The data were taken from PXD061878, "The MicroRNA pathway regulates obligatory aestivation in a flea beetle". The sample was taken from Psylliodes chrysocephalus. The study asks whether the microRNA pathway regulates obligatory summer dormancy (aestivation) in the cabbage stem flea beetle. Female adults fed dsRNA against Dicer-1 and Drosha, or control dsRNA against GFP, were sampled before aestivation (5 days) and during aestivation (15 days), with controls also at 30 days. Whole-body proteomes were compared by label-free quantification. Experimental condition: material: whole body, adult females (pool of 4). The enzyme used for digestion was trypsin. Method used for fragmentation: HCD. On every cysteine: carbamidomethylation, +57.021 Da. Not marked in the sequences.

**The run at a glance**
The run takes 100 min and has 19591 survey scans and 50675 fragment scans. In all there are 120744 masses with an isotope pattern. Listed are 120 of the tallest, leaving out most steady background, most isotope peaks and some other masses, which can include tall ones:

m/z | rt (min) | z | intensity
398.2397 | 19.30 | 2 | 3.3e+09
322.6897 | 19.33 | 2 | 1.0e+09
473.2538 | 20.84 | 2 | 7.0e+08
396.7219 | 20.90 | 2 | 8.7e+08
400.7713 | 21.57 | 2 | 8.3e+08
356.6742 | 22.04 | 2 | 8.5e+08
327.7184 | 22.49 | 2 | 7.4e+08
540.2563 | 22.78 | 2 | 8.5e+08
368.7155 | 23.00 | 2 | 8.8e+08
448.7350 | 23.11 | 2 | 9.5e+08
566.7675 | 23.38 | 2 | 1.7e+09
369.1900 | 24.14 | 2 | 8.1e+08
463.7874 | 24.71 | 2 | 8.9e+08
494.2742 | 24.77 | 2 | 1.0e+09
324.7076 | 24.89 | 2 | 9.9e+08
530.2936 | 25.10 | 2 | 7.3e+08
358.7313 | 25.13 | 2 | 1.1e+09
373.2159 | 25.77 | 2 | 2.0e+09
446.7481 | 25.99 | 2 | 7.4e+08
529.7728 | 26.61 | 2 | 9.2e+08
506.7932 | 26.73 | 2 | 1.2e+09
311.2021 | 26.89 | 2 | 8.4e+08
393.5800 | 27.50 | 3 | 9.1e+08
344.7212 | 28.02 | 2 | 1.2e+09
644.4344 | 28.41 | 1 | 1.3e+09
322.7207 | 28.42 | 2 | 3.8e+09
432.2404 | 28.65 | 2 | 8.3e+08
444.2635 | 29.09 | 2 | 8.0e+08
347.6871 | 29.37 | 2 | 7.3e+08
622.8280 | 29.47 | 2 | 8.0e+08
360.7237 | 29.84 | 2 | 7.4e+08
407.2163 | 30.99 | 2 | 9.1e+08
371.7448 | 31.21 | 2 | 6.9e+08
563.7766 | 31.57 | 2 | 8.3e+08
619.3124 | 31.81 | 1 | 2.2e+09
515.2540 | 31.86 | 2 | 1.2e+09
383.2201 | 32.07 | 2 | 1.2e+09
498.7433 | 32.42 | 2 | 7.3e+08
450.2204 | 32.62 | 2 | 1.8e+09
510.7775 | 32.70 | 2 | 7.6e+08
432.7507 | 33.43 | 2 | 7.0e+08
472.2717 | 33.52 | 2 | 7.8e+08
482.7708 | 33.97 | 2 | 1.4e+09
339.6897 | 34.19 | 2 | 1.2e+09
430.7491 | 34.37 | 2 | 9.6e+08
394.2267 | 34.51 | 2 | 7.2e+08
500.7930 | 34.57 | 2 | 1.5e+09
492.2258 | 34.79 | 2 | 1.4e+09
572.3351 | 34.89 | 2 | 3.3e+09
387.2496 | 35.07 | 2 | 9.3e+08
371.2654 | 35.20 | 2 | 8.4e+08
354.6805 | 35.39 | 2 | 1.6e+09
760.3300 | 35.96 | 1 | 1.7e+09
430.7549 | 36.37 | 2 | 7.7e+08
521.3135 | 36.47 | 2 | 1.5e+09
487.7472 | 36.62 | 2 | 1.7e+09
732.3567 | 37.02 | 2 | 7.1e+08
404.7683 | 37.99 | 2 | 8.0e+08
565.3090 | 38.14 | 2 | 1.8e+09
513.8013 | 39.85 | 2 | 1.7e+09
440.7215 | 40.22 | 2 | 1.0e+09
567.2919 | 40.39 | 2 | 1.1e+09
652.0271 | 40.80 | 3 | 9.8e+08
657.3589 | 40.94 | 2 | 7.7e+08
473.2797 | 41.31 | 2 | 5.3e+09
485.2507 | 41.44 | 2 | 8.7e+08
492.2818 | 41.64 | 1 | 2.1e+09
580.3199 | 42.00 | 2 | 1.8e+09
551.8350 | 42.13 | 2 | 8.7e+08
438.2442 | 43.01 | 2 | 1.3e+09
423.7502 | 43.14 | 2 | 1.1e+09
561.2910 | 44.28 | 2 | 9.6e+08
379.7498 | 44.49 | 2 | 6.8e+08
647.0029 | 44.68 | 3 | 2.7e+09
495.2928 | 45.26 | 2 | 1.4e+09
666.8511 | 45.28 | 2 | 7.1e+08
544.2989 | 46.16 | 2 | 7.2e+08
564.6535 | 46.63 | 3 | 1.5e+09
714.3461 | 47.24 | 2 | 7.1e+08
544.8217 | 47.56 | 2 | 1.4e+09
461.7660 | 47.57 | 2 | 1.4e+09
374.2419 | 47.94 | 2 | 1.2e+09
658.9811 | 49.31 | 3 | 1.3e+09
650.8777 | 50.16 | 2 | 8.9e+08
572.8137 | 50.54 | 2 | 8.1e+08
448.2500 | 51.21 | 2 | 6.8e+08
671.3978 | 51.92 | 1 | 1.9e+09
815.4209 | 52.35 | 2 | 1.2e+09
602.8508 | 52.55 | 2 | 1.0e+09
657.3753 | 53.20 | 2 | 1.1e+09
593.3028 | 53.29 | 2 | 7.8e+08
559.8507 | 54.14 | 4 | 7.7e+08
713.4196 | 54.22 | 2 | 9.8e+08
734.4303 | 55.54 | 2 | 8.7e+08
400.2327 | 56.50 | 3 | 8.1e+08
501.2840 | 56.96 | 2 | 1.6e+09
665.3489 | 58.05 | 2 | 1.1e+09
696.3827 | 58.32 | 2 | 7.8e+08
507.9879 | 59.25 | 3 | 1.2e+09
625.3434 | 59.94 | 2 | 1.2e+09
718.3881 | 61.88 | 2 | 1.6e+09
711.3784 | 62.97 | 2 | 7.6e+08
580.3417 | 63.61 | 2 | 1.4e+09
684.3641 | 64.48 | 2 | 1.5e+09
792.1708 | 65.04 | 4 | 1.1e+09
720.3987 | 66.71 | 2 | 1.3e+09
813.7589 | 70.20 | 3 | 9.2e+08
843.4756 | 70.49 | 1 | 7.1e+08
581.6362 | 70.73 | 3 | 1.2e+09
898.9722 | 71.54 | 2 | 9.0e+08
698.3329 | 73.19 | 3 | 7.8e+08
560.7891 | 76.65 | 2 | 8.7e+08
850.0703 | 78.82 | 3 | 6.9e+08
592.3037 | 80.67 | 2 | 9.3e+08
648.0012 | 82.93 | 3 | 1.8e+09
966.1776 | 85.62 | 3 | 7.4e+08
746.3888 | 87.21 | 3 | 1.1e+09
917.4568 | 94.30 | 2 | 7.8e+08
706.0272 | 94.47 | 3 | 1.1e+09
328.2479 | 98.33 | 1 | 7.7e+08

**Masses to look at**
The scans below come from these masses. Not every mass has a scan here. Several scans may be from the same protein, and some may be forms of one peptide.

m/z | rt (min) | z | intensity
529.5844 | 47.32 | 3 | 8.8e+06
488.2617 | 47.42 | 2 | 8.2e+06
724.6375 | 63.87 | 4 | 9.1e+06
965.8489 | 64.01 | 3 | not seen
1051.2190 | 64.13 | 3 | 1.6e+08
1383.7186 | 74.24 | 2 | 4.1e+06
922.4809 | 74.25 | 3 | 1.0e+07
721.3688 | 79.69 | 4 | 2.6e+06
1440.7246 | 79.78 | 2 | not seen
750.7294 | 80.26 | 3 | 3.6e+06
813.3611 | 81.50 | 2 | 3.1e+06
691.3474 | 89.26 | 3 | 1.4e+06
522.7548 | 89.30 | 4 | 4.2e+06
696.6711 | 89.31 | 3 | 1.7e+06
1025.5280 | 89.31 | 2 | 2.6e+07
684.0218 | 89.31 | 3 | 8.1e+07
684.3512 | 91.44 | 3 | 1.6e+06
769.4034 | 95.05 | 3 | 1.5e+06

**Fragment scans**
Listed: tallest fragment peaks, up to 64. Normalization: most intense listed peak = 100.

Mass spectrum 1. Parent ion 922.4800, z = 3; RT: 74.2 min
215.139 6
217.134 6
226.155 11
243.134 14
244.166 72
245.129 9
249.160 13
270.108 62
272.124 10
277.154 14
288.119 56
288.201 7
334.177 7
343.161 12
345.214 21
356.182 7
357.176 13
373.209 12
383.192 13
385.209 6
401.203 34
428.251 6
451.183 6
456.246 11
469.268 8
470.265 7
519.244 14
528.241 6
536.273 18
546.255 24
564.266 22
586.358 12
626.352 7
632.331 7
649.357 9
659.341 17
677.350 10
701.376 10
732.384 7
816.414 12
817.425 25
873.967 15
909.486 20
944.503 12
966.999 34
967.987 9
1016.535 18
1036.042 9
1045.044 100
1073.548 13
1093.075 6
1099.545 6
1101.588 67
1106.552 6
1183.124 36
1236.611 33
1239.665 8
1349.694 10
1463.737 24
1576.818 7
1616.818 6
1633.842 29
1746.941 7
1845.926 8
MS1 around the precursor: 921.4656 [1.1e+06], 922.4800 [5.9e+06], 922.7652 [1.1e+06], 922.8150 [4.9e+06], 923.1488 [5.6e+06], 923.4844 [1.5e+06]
Fragment assignments: 244.17 y2; 345.21 y3; 586.36 y5; 701.38 y6; 816.41 y7; 944.50 y8; 1073.55 y9; 1236.61 y10; 1349.69 y11; 1463.74 y12; 1576.82 y13; 1633.84 y14; 817.43 y14²⁺; 1746.94 y15; 873.97 y15²⁺; 909.49 y16²⁺; 967.00 y17²⁺; 1016.54 y18²⁺; 1045.04 y19²⁺; 1101.59 y20²⁺; 1183.12 y21²⁺; 1239.67 y22²⁺; 288.12 b3; 401.20 b4; 564.27 b5; 677.35 b6; 226.16 y2-H2O; 1616.82 y14-NH3; 1036.04 y19-H2O²⁺; 1093.08 y20-NH3²⁺; 270.11 b3-H2O; 383.19 b4-H2O; 546.26 b5-H2O; 659.34 b6-H2O; 373.21 a4; 536.27 a5; 649.36 a6; 215.14 int(LT); 243.13 int(EL); 249.16 int(LY-CO); 272.12 int(GVD); 277.15 int(LY); 334.18 int(YLG); 343.16 int(GVDA); 357.18 int(DQL); 385.21 int(LGVD)
Interpretation: GTELYLGVDALGLNIYEKDDQLTPK (0.99)
Source protein: Moesin/ezrin/radixin homolog 1 (PSYICH_LOCUS7310, A0A9P0GAJ8)

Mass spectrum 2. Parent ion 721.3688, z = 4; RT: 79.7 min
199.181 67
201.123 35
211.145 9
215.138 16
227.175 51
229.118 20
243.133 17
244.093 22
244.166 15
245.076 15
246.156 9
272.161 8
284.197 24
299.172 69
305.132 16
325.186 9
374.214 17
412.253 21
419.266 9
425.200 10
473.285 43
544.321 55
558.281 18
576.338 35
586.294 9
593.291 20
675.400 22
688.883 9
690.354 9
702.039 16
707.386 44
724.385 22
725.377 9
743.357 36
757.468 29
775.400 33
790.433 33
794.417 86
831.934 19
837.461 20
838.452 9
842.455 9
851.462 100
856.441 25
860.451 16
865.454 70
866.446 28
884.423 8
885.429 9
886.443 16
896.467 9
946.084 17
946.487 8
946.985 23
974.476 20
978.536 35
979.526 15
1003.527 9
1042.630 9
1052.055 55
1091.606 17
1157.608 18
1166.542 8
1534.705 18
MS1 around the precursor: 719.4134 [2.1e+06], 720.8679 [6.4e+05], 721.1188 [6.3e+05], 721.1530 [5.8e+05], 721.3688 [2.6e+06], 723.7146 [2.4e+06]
Fragment assignments: 246.16 y2; 374.21 y3; 473.29 y4; 544.32 y5; 707.39 y6; 794.42 y7; 865.45 y8; 978.54 y9; 851.46 y16²⁺; 299.17 b3; 412.25 b4; 743.36 b7; 856.44 b8; 690.35 y6-NH3; 842.46 y16-H2O²⁺; 199.18 int(IL-CO); 201.12 int(LS); 215.14 int(EI-CO); 227.18 int(IL); 243.13 int(EI); 245.08 int(DE); 272.16 int(LAS); 425.20 int(PPET)
Interpretation: NAILSDEIYCPPETSVLLASYAVQAR with an M+2 precursor (0.99)
Source protein: Moesin/ezrin/radixin homolog 1 (PSYICH_LOCUS7310, A0A9P0GAJ8)

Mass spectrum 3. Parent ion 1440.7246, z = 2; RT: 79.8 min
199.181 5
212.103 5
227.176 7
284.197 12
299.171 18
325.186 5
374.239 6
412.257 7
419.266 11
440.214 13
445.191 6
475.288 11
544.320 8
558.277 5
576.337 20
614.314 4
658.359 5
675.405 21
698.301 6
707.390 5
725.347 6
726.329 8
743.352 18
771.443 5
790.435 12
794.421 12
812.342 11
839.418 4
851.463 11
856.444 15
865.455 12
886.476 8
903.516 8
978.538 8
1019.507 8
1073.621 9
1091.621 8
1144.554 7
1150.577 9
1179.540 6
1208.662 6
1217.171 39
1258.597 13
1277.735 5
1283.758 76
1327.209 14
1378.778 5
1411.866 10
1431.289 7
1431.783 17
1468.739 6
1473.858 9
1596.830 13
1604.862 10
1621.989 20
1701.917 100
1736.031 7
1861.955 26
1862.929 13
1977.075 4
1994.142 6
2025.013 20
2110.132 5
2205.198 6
Fragment assignments: 544.32 y5; 707.39 y6; 794.42 y7; 865.46 y8; 978.54 y9; 1091.62 y10; 1277.74 y12; 1378.78 y13; 1604.86 y15; 1701.92 y16; 851.46 y16²⁺; 1861.96 y17; 2025.01 y18; 299.17 b3; 412.26 b4; 614.31 b6; 743.35 b7; 856.44 b8; 1019.51 b9; 1179.54 b10; 1073.62 y10-H2O; 725.35 b7-H2O; 726.33 b7-NH3; 839.42 b8-NH3; 1258.60 b11-H2O; 199.18 int(IL-CO); 227.18 int(IL); 445.19 int(LSDE)
Interpretation: NAILSDEIYCPPETSVLLASYAVQAR (0.99)
Source protein: Moesin/ezrin/radixin homolog 1 (PSYICH_LOCUS7310, A0A9P0GAJ8)

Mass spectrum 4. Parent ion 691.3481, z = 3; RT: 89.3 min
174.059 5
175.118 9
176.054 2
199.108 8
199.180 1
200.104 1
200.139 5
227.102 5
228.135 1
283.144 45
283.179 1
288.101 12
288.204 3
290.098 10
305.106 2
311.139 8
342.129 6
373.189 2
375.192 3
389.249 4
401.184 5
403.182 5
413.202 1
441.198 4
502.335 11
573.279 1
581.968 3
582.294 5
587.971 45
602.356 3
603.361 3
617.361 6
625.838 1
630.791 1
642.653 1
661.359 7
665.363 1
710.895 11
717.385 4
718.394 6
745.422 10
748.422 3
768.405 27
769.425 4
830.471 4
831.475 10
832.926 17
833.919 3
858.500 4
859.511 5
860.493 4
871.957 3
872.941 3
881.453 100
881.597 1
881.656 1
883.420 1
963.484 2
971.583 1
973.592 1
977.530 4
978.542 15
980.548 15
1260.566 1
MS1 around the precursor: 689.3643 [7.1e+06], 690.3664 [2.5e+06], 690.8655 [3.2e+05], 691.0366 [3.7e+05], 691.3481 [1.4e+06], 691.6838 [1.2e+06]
Fragment assignments: 175.12 y1; 288.20 y2; 389.25 y3; 502.34 y4; 617.36 y5; 745.42 y6; 858.50 y7; 971.58 y8; 625.84 y10²⁺; 661.36 y11²⁺; 710.90 y12²⁺; 768.41 y13²⁺; 832.93 y14²⁺; 881.45 y15²⁺; 587.97 y15³⁺; 311.14 b2; 872.94 y15-NH3²⁺; 283.14 a2; 199.11 int(PE-CO); 200.10 int(AQ); 227.10 int(PE); 342.13 int(PED); 441.20 int(PEDV)
Interpretation: FYPEDVAQELIQDITLR with a sodium ion in place of a proton (+21.982 Da) (unlocalised) (0.90)
Source protein: Moesin/ezrin/radixin homolog 1 (PSYICH_LOCUS7310, A0A9P0GAJ8)

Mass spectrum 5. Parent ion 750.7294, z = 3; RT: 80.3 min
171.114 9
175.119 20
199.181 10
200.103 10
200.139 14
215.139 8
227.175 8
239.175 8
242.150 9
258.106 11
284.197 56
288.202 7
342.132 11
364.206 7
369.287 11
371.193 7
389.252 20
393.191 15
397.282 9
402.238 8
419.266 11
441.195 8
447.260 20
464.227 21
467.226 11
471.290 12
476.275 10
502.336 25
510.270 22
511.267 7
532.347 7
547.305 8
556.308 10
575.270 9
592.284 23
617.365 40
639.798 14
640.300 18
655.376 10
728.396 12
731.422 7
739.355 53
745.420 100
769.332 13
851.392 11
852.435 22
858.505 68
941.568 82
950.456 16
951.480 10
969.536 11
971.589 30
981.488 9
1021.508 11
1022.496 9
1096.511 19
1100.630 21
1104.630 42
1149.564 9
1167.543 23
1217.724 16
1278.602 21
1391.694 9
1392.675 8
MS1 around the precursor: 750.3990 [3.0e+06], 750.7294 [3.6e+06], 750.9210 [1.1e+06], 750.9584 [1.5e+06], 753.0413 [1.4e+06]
Fragment assignments: 175.12 y1; 288.20 y2; 389.25 y3; 502.34 y4; 617.37 y5; 745.42 y6; 858.51 y7; 971.59 y8; 1100.63 y9; 200.14 b2; 510.27 b4; 851.39 b7; 950.46 b8; 1021.51 b9; 1149.56 b10; 1278.60 b11; 639.80 b11²⁺; 1391.69 b12; 981.49 b17²⁺; 728.40 y6-NH3; 364.21 y6-H2O²⁺; 467.23 b8-NH3²⁺; 171.11 int(VA); 199.18 int(LI-CO); 200.10 int(AQ); 215.14 int(IT); 227.18 int(LI); 242.15 int(IQ); 258.11 int(QE); 342.13 int(PED); 371.19 int(QEL); 441.20 int(PEDV); 640.30 b11²⁺+i
Interpretation: AKFYPEDVAQELIQDITLR with an M+1 precursor (0.99)
Source protein: Moesin/ezrin/radixin homolog 1 (PSYICH_LOCUS7310, A0A9P0GAJ8)

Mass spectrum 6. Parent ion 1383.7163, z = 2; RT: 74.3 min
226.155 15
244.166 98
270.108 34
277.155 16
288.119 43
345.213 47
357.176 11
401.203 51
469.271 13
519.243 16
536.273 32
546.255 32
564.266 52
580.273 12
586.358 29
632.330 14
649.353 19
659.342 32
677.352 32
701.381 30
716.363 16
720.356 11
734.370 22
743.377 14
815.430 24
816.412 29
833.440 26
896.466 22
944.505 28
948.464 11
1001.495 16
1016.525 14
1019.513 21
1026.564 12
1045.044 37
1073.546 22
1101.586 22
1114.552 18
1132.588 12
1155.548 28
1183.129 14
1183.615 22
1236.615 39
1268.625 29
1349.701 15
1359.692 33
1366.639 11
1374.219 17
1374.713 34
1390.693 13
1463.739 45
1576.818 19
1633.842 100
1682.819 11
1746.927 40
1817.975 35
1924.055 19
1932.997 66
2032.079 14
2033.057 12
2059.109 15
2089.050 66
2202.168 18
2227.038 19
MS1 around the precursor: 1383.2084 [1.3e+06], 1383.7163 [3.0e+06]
Fragment assignments: 244.17 y2; 345.21 y3; 586.36 y5; 701.38 y6; 816.41 y7; 944.51 y8; 1073.55 y9; 1236.62 y10; 1349.70 y11; 1463.74 y12; 1576.82 y13; 1633.84 y14; 1746.93 y15; 1817.98 y16; 1933.00 y17; 2032.08 y18; 1016.53 y18²⁺; 1045.04 y19²⁺; 2202.17 y20; 1101.59 y20²⁺; 1183.13 y21²⁺; 288.12 b3; 401.20 b4; 564.27 b5; 677.35 b6; 734.37 b7; 833.44 b8; 948.46 b9; 1019.51 b10; 1132.59 b11; 226.16 y2-H2O; 270.11 b3-H2O; 546.26 b5-H2O; 659.34 b6-H2O; 716.36 b7-H2O; 815.43 b8-H2O; 1001.50 b10-H2O; 536.27 a5; 649.35 a6; 1374.22 p-H2O²⁺; 1374.71 p-NH3²⁺; 277.16 int(LY); 357.18 int(DQL)
Interpretation: GTELYLGVDALGLNIYEKDDQLTPK with an M+1 precursor (0.99)
Source protein: Moesin/ezrin/radixin homolog 1 (PSYICH_LOCUS7310, A0A9P0GAJ8)

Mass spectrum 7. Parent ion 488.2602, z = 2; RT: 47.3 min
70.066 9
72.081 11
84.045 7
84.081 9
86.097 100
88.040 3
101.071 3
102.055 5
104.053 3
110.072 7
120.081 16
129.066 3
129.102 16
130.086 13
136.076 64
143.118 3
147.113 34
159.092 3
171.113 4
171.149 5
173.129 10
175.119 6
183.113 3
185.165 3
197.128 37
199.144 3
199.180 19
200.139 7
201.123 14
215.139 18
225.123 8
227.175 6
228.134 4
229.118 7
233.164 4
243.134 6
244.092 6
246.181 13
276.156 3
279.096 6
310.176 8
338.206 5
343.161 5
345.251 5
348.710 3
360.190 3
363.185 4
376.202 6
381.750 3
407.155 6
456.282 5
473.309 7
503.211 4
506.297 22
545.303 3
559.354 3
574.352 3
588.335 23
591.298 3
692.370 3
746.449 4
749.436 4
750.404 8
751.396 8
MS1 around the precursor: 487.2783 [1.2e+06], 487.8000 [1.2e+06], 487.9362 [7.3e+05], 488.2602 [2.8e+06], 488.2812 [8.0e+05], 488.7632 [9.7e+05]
Fragment assignments: 147.11 y1; 246.18 y2; 345.25 y3; 473.31 y4; 588.34 y5; 751.40 y6; 376.20 y6²⁺; 225.12 b2; 503.21 b4; 129.10 y1-H2O; 130.09 y1-NH3; 456.28 y4-NH3; 84.05 a1; 197.13 a2; 360.19 a3; 171.15 int(VV-CO); 199.14 int(VV); 200.14 int(QV-CO); 228.13 int(QV); 244.09 int(DQ); 279.10 int(YD); 343.16 int(DQV); 407.16 int(YDQ); 72.08 V immonium; 84.08 K-NH3 immonium; 86.10 L/I immonium; 88.04 D immonium; 101.07 Q immonium; 136.08 Y immonium
Interpretation: [-17.0265]-QLYDQVVK (0.99)
Source protein: Moesin/ezrin/radixin homolog 1 (PSYICH_LOCUS7310, A0A9P0GAJ8)

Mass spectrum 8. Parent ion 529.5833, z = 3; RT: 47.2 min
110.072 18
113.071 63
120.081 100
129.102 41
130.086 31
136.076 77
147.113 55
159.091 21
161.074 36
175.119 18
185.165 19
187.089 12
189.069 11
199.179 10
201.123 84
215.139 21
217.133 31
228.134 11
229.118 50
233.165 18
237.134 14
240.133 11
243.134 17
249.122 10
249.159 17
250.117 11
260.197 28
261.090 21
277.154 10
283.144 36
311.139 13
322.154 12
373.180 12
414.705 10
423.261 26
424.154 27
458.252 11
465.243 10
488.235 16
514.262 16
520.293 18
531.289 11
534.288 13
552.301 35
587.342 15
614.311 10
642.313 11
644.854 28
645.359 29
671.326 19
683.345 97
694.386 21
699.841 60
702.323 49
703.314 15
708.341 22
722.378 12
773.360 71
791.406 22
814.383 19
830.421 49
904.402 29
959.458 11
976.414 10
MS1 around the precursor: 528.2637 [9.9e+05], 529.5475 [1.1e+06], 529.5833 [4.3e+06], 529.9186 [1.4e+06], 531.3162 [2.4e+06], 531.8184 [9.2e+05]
Fragment assignments: 147.11 y1; 260.20 y2; 423.26 y3; 552.30 y4; 683.35 y5; 814.38 y6; 699.84 y11²⁺; 189.07 b2; 458.25 b4; 702.32 b6; 773.36 b7; 904.40 b8; 129.10 y1-H2O; 130.09 y1-NH3; 534.29 y4-H2O; 161.07 a2; 424.15 int(MEY); 514.26 int(LRED); 136.08 Y immonium
Interpretation: GMLREDAMMEYLK (0.99)
Source protein: Moesin/ezrin/radixin homolog 1 (PSYICH_LOCUS7310, A0A9P0GAJ8)

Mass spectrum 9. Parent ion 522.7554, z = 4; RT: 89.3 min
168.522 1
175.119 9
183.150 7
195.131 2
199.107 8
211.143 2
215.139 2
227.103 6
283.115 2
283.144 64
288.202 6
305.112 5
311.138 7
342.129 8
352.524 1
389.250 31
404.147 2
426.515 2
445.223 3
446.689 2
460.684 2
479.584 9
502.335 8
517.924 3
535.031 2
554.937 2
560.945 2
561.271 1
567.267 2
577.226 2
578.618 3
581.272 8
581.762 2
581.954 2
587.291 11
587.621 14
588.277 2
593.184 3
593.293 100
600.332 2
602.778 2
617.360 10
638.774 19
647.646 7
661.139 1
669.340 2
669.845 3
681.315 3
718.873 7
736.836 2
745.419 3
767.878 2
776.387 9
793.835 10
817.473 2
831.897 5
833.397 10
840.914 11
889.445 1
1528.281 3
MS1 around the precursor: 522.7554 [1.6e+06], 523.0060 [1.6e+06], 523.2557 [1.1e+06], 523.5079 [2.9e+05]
Relative to scan 4, the neutral mass is about 15.97 Da heavier. The peaks in common include that scan's b2, y1, y2, y3, y4, y5 and y6. Moved by the same mass, divided by the ion's charge: scan 4's y11²⁺ to 669.34, y12²⁺ to 718.87, y13²⁺ to 776.39, y14²⁺ to 840.91, y15²⁺ to 889.45.
Fragment assignments: 175.12 y1; 288.20 y2; 389.25 y3; 195.13 y3²⁺; 502.34 y4; 617.36 y5; 745.42 y6; 669.34 y11²⁺; 718.87 y12²⁺; 776.39 y13²⁺; 840.91 y14²⁺; 889.45 y15²⁺; 445.22 y15⁴⁺; 311.14 b2; 600.33 y5-NH3; 767.88 y13-NH3²⁺; 831.90 y14-H2O²⁺; 283.14 a2; 342.13 int(PED); 669.85 y11²⁺+i
Interpretation: FYPEDVAQELIQDITLR, carrying a calcium ion in place of two protons (+37.947 Da) at an undetermined site (0.90)
Source protein: Moesin/ezrin/radixin homolog 1 (PSYICH_LOCUS7310, A0A9P0GAJ8)

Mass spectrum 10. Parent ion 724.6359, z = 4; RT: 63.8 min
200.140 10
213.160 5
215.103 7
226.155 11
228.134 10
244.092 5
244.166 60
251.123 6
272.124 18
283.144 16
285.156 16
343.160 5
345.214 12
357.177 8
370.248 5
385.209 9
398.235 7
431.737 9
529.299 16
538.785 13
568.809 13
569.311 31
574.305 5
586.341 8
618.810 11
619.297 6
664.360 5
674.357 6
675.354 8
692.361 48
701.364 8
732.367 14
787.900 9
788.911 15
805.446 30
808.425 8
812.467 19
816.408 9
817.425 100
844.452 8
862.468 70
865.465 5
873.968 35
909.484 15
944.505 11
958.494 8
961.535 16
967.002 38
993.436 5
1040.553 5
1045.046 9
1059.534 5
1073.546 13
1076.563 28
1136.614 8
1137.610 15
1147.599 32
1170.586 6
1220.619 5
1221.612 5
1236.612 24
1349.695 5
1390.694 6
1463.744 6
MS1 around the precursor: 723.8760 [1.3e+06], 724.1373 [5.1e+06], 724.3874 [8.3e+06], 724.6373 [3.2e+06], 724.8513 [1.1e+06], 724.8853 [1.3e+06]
Fragment assignments: 244.17 y2; 345.21 y3; 816.41 y7; 944.51 y8; 1073.55 y9; 1236.61 y10; 618.81 y10²⁺; 1349.70 y11; 675.35 y11²⁺; 1463.74 y12; 732.37 y12²⁺; 788.91 y13²⁺; 817.43 y14²⁺; 873.97 y15²⁺; 909.48 y16²⁺; 967.00 y17²⁺; 1045.05 y19²⁺; 529.30 b5; 692.36 b6; 805.45 b7; 862.47 b8; 431.74 b8²⁺; 961.54 b9; 1076.56 b10; 538.79 b10²⁺; 1147.60 b11; 574.31 b11²⁺; 226.16 y2-H2O; 808.43 y14-H2O²⁺; 958.49 y17-NH3²⁺; 674.36 b6-H2O; 844.45 b8-H2O; 1059.53 b10-NH3; 200.14 int(LN-CO); 215.10 int(VD); 228.13 int(LN); 244.09 int(DQ); 272.12 int(GVD); 285.16 int(GLN); 343.16 int(GVDA); 357.18 int(DQL); 385.21 int(LGVD)
Interpretation: KGTELYLGVDALGLNIYEKDDQLTPK with an M+2 precursor (0.99)
Source protein: Moesin/ezrin/radixin homolog 1 (PSYICH_LOCUS7310, A0A9P0GAJ8)

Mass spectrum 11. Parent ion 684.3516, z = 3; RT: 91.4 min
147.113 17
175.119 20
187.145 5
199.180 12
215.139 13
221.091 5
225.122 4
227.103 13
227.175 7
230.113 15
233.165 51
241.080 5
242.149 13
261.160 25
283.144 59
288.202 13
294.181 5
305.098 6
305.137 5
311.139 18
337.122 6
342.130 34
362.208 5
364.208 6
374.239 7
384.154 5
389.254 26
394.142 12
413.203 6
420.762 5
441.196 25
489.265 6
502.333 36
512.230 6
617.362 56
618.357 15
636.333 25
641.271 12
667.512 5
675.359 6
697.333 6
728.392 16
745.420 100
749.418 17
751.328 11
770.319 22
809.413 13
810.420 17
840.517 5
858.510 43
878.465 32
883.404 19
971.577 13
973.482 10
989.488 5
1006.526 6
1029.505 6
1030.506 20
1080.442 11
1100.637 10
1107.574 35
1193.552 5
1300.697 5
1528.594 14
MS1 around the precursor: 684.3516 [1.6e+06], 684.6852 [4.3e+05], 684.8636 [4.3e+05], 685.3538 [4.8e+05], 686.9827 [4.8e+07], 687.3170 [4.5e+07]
Against scan 4, the neutral mass is about 20.99 Da lighter. Recurring here: scan 4's y1, y2, y3, y4, y5, y6, y7 and y8.
Fragment assignments: 175.12 y1; 288.20 y2; 389.25 y3; 502.33 y4; 617.36 y5; 745.42 y6; 858.51 y7; 971.58 y8; 1100.64 y9; 1300.70 y11; 311.14 b2; 751.33 b6; 1080.44 b9; 1193.55 b10; 728.39 y6-NH3; 364.21 y6-H2O²⁺; 283.14 a2; 187.15 int(IT-CO); 199.18 int(LI-CO); 215.14 int(IT); 227.10 int(PE); 227.18 int(LI); 242.15 int(IQ); 342.13 int(PED); 441.20 int(PEDV)
Interpretation: FYPEDVAQ[+0.9840]ELIQDITLR (0.90); else FYPEDVAQELIQDITLR with an M+1 precursor (0.10)
Source protein: Moesin/ezrin/radixin homolog 1 (PSYICH_LOCUS7310, A0A9P0GAJ8)

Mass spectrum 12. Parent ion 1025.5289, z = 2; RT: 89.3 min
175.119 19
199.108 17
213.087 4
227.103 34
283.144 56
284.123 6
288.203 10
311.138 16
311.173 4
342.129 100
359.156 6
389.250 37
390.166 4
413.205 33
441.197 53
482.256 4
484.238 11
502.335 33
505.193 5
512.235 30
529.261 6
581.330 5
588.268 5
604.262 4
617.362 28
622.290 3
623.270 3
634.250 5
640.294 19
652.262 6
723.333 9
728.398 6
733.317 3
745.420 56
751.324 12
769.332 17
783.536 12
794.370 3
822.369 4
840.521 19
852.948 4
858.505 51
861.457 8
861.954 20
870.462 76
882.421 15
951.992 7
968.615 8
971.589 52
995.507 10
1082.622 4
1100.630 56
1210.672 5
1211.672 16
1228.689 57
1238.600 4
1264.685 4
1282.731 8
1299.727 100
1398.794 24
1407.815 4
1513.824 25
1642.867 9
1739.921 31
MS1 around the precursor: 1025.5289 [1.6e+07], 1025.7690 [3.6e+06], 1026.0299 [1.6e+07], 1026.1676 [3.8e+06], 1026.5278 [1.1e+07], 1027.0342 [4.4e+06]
Against scan 11, this peptide measures about 0.99 Da lighter. Shared peaks include that scan's y2, y3, y4, y5, y6, y7, y8 and y9. Shifted by that mass: scan 11's y11 to 1299.73.
Fragment assignments: 175.12 y1; 288.20 y2; 389.25 y3; 502.34 y4; 617.36 y5; 745.42 y6; 858.51 y7; 971.59 y8; 1100.63 y9; 1228.69 y10; 1299.73 y11; 1398.79 y12; 1513.82 y13; 1642.87 y14; 1739.92 y15; 870.46 y15²⁺; 951.99 y16²⁺; 311.14 b2; 652.26 b5; 751.32 b6; 822.37 b7; 728.40 y6-NH3; 1082.62 y9-H2O; 1210.67 y10-H2O; 1211.67 y10-NH3; 861.46 y15-H2O²⁺; 861.95 y15-NH3²⁺; 634.25 b5-H2O; 733.32 b6-H2O; 283.14 a2; 723.33 a6; 794.37 a7; 199.11 int(PE-CO); 227.10 int(PE); 342.13 int(PED); 390.17 int(YPE); 441.20 int(PEDV); 505.19 int(YPED); 512.24 int(PEDVA); 640.29 int(PEDVAQ)
Interpretation: FYPEDVAQELIQDITLR (0.99)
Source protein: Moesin/ezrin/radixin homolog 1 (PSYICH_LOCUS7310, A0A9P0GAJ8)

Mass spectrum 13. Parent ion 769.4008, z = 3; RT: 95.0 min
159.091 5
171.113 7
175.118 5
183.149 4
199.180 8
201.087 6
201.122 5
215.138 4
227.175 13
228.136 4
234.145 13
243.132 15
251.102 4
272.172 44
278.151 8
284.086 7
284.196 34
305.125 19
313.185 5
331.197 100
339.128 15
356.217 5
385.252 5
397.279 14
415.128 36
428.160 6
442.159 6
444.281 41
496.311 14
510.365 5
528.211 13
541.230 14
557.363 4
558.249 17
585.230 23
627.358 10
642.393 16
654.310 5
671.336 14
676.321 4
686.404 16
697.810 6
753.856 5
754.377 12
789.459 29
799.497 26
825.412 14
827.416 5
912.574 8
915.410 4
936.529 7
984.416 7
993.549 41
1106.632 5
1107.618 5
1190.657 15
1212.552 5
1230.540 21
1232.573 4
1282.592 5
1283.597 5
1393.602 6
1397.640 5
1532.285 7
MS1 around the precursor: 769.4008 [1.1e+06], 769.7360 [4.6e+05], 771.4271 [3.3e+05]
Fragment assignments: nothing assigned
Interpretation: no confident match

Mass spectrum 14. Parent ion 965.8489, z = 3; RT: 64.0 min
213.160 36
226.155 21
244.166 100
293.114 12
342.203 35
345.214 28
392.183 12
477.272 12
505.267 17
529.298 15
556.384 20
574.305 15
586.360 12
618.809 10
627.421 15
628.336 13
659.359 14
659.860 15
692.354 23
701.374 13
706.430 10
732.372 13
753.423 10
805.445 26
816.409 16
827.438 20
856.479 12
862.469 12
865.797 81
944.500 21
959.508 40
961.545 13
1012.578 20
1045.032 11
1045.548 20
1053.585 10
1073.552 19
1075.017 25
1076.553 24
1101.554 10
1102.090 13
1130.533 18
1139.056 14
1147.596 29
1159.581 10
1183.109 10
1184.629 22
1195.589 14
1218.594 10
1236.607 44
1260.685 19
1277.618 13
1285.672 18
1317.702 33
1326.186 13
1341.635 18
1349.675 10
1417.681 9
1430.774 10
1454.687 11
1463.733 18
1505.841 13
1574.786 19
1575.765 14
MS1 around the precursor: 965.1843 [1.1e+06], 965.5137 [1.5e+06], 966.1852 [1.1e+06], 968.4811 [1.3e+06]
Fragment assignments: 244.17 y2; 345.21 y3; 586.36 y5; 701.37 y6; 816.41 y7; 944.50 y8; 1073.55 y9; 1236.61 y10; 618.81 y10²⁺; 1349.68 y11; 1463.73 y12; 732.37 y12²⁺; 1045.03 y19²⁺; 1183.11 y21²⁺; 529.30 b5; 692.35 b6; 805.45 b7; 862.47 b8; 961.55 b9; 1076.55 b10; 1147.60 b11; 574.31 b11²⁺; 1260.69 b12; 1317.70 b13; 659.36 b13²⁺; 1430.77 b14; 226.16 y2-H2O; 1218.59 y10-H2O; 959.51 p-NH3³⁺; 293.11 int(YE); 659.86 b13²⁺+i
Interpretation: KGTELYLGVDALGLNIYEKDDQLTPK with an M+2 precursor (0.99)
Source protein: Moesin/ezrin/radixin homolog 1 (PSYICH_LOCUS7310, A0A9P0GAJ8)

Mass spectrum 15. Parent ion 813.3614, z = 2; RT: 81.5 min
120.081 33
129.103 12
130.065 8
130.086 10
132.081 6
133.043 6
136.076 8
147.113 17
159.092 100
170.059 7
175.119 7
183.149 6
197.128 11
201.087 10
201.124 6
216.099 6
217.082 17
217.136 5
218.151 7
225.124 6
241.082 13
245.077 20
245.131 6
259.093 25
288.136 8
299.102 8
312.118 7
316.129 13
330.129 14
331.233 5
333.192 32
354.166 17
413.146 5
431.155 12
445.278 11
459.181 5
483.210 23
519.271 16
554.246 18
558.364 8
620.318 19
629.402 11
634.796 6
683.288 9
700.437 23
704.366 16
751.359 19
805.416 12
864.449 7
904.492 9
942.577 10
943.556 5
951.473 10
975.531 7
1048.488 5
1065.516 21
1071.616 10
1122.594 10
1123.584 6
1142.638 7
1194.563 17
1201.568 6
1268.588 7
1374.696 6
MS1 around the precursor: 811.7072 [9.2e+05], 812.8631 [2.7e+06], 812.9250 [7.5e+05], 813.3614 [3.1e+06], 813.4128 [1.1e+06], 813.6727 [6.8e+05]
Fragment assignments: 147.11 y1; 333.19 y2; 519.27 y3; 620.32 y4; 751.36 y5; 864.45 y6; 951.47 y7; 1065.52 y8; 1194.56 y9; 245.08 b2; 431.16 b3; 129.10 y1-H2O; 130.09 y1-NH3; 1048.49 y8-NH3; 413.15 b3-H2O; 217.08 a2; 201.12 int(SI); 217.14 int(IM-CO); 245.13 int(IM); 288.14 int(TW); 316.13 int(EW); 159.09 W immonium
Interpretation: DEWENSIMTWWK with an M+1 precursor (0.99)
Source protein: Moesin/ezrin/radixin homolog 1 (PSYICH_LOCUS7310, A0A9P0GAJ8)

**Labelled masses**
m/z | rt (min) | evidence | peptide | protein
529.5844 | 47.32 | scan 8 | GMLREDAMMEYLK | Moesin/ezrin/radixin homolog 1 (A0A9P0GAJ8)
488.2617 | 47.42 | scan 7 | [-17.0265]-QLYDQVVK | Moesin/ezrin/radixin homolog 1 (A0A9P0GAJ8)
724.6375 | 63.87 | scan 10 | KGTELYLGVDALGLNIYEKDDQLTPK with an M+2 precursor | Moesin/ezrin/radixin homolog 1 (A0A9P0GAJ8)
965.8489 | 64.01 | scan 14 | KGTELYLGVDALGLNIYEKDDQLTPK with an M+2 precursor | Moesin/ezrin/radixin homolog 1 (A0A9P0GAJ8)
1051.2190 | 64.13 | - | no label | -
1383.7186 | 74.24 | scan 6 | GTELYLGVDALGLNIYEKDDQLTPK with an M+1 precursor | Moesin/ezrin/radixin homolog 1 (A0A9P0GAJ8)
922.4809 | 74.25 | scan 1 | GTELYLGVDALGLNIYEKDDQLTPK | Moesin/ezrin/radixin homolog 1 (A0A9P0GAJ8)
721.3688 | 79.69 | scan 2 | NAILSDEIYCPPETSVLLASYAVQAR with an M+2 precursor | Moesin/ezrin/radixin homolog 1 (A0A9P0GAJ8)
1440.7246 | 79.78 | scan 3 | NAILSDEIYCPPETSVLLASYAVQAR | Moesin/ezrin/radixin homolog 1 (A0A9P0GAJ8)
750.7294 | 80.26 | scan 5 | AKFYPEDVAQELIQDITLR with an M+1 precursor | Moesin/ezrin/radixin homolog 1 (A0A9P0GAJ8)
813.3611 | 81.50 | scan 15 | DEWENSIMTWWK with an M+1 precursor | Moesin/ezrin/radixin homolog 1 (A0A9P0GAJ8)
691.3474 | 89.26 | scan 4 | FYPEDVAQELIQDITLR plus a sodium ion in place of a proton (+21.982 Da), site not determined | Moesin/ezrin/radixin homolog 1 (A0A9P0GAJ8)
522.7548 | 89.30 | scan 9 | FYPEDVAQELIQDITLR + a calcium ion in place of two protons (+37.947 Da) (site open) | Moesin/ezrin/radixin homolog 1 (A0A9P0GAJ8)
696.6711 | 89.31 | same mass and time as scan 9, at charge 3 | FYPEDVAQELIQDITLR with a calcium ion in place of two protons (+37.947 Da); the site is not settled | Moesin/ezrin/radixin homolog 1 (A0A9P0GAJ8)
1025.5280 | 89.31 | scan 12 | FYPEDVAQELIQDITLR | Moesin/ezrin/radixin homolog 1 (A0A9P0GAJ8)
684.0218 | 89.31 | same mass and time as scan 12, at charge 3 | FYPEDVAQELIQDITLR | Moesin/ezrin/radixin homolog 1 (A0A9P0GAJ8)
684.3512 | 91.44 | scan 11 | FYPEDVAQ[+0.9840]ELIQDITLR | Moesin/ezrin/radixin homolog 1 (A0A9P0GAJ8)
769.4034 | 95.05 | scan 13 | no label | -

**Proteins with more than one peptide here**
- Scans 1, 2, 3, 4, 5, 6, 7, 8, 9, 10, 11, 12, 14 and 15: 8 peptides of Moesin/ezrin/radixin homolog 1 (PSYICH_LOCUS7310, A0A9P0GAJ8). These scans cover residues 30-37, 84-102, 110-135, 168-179, 183-195 and 214-239 of its 569 residues.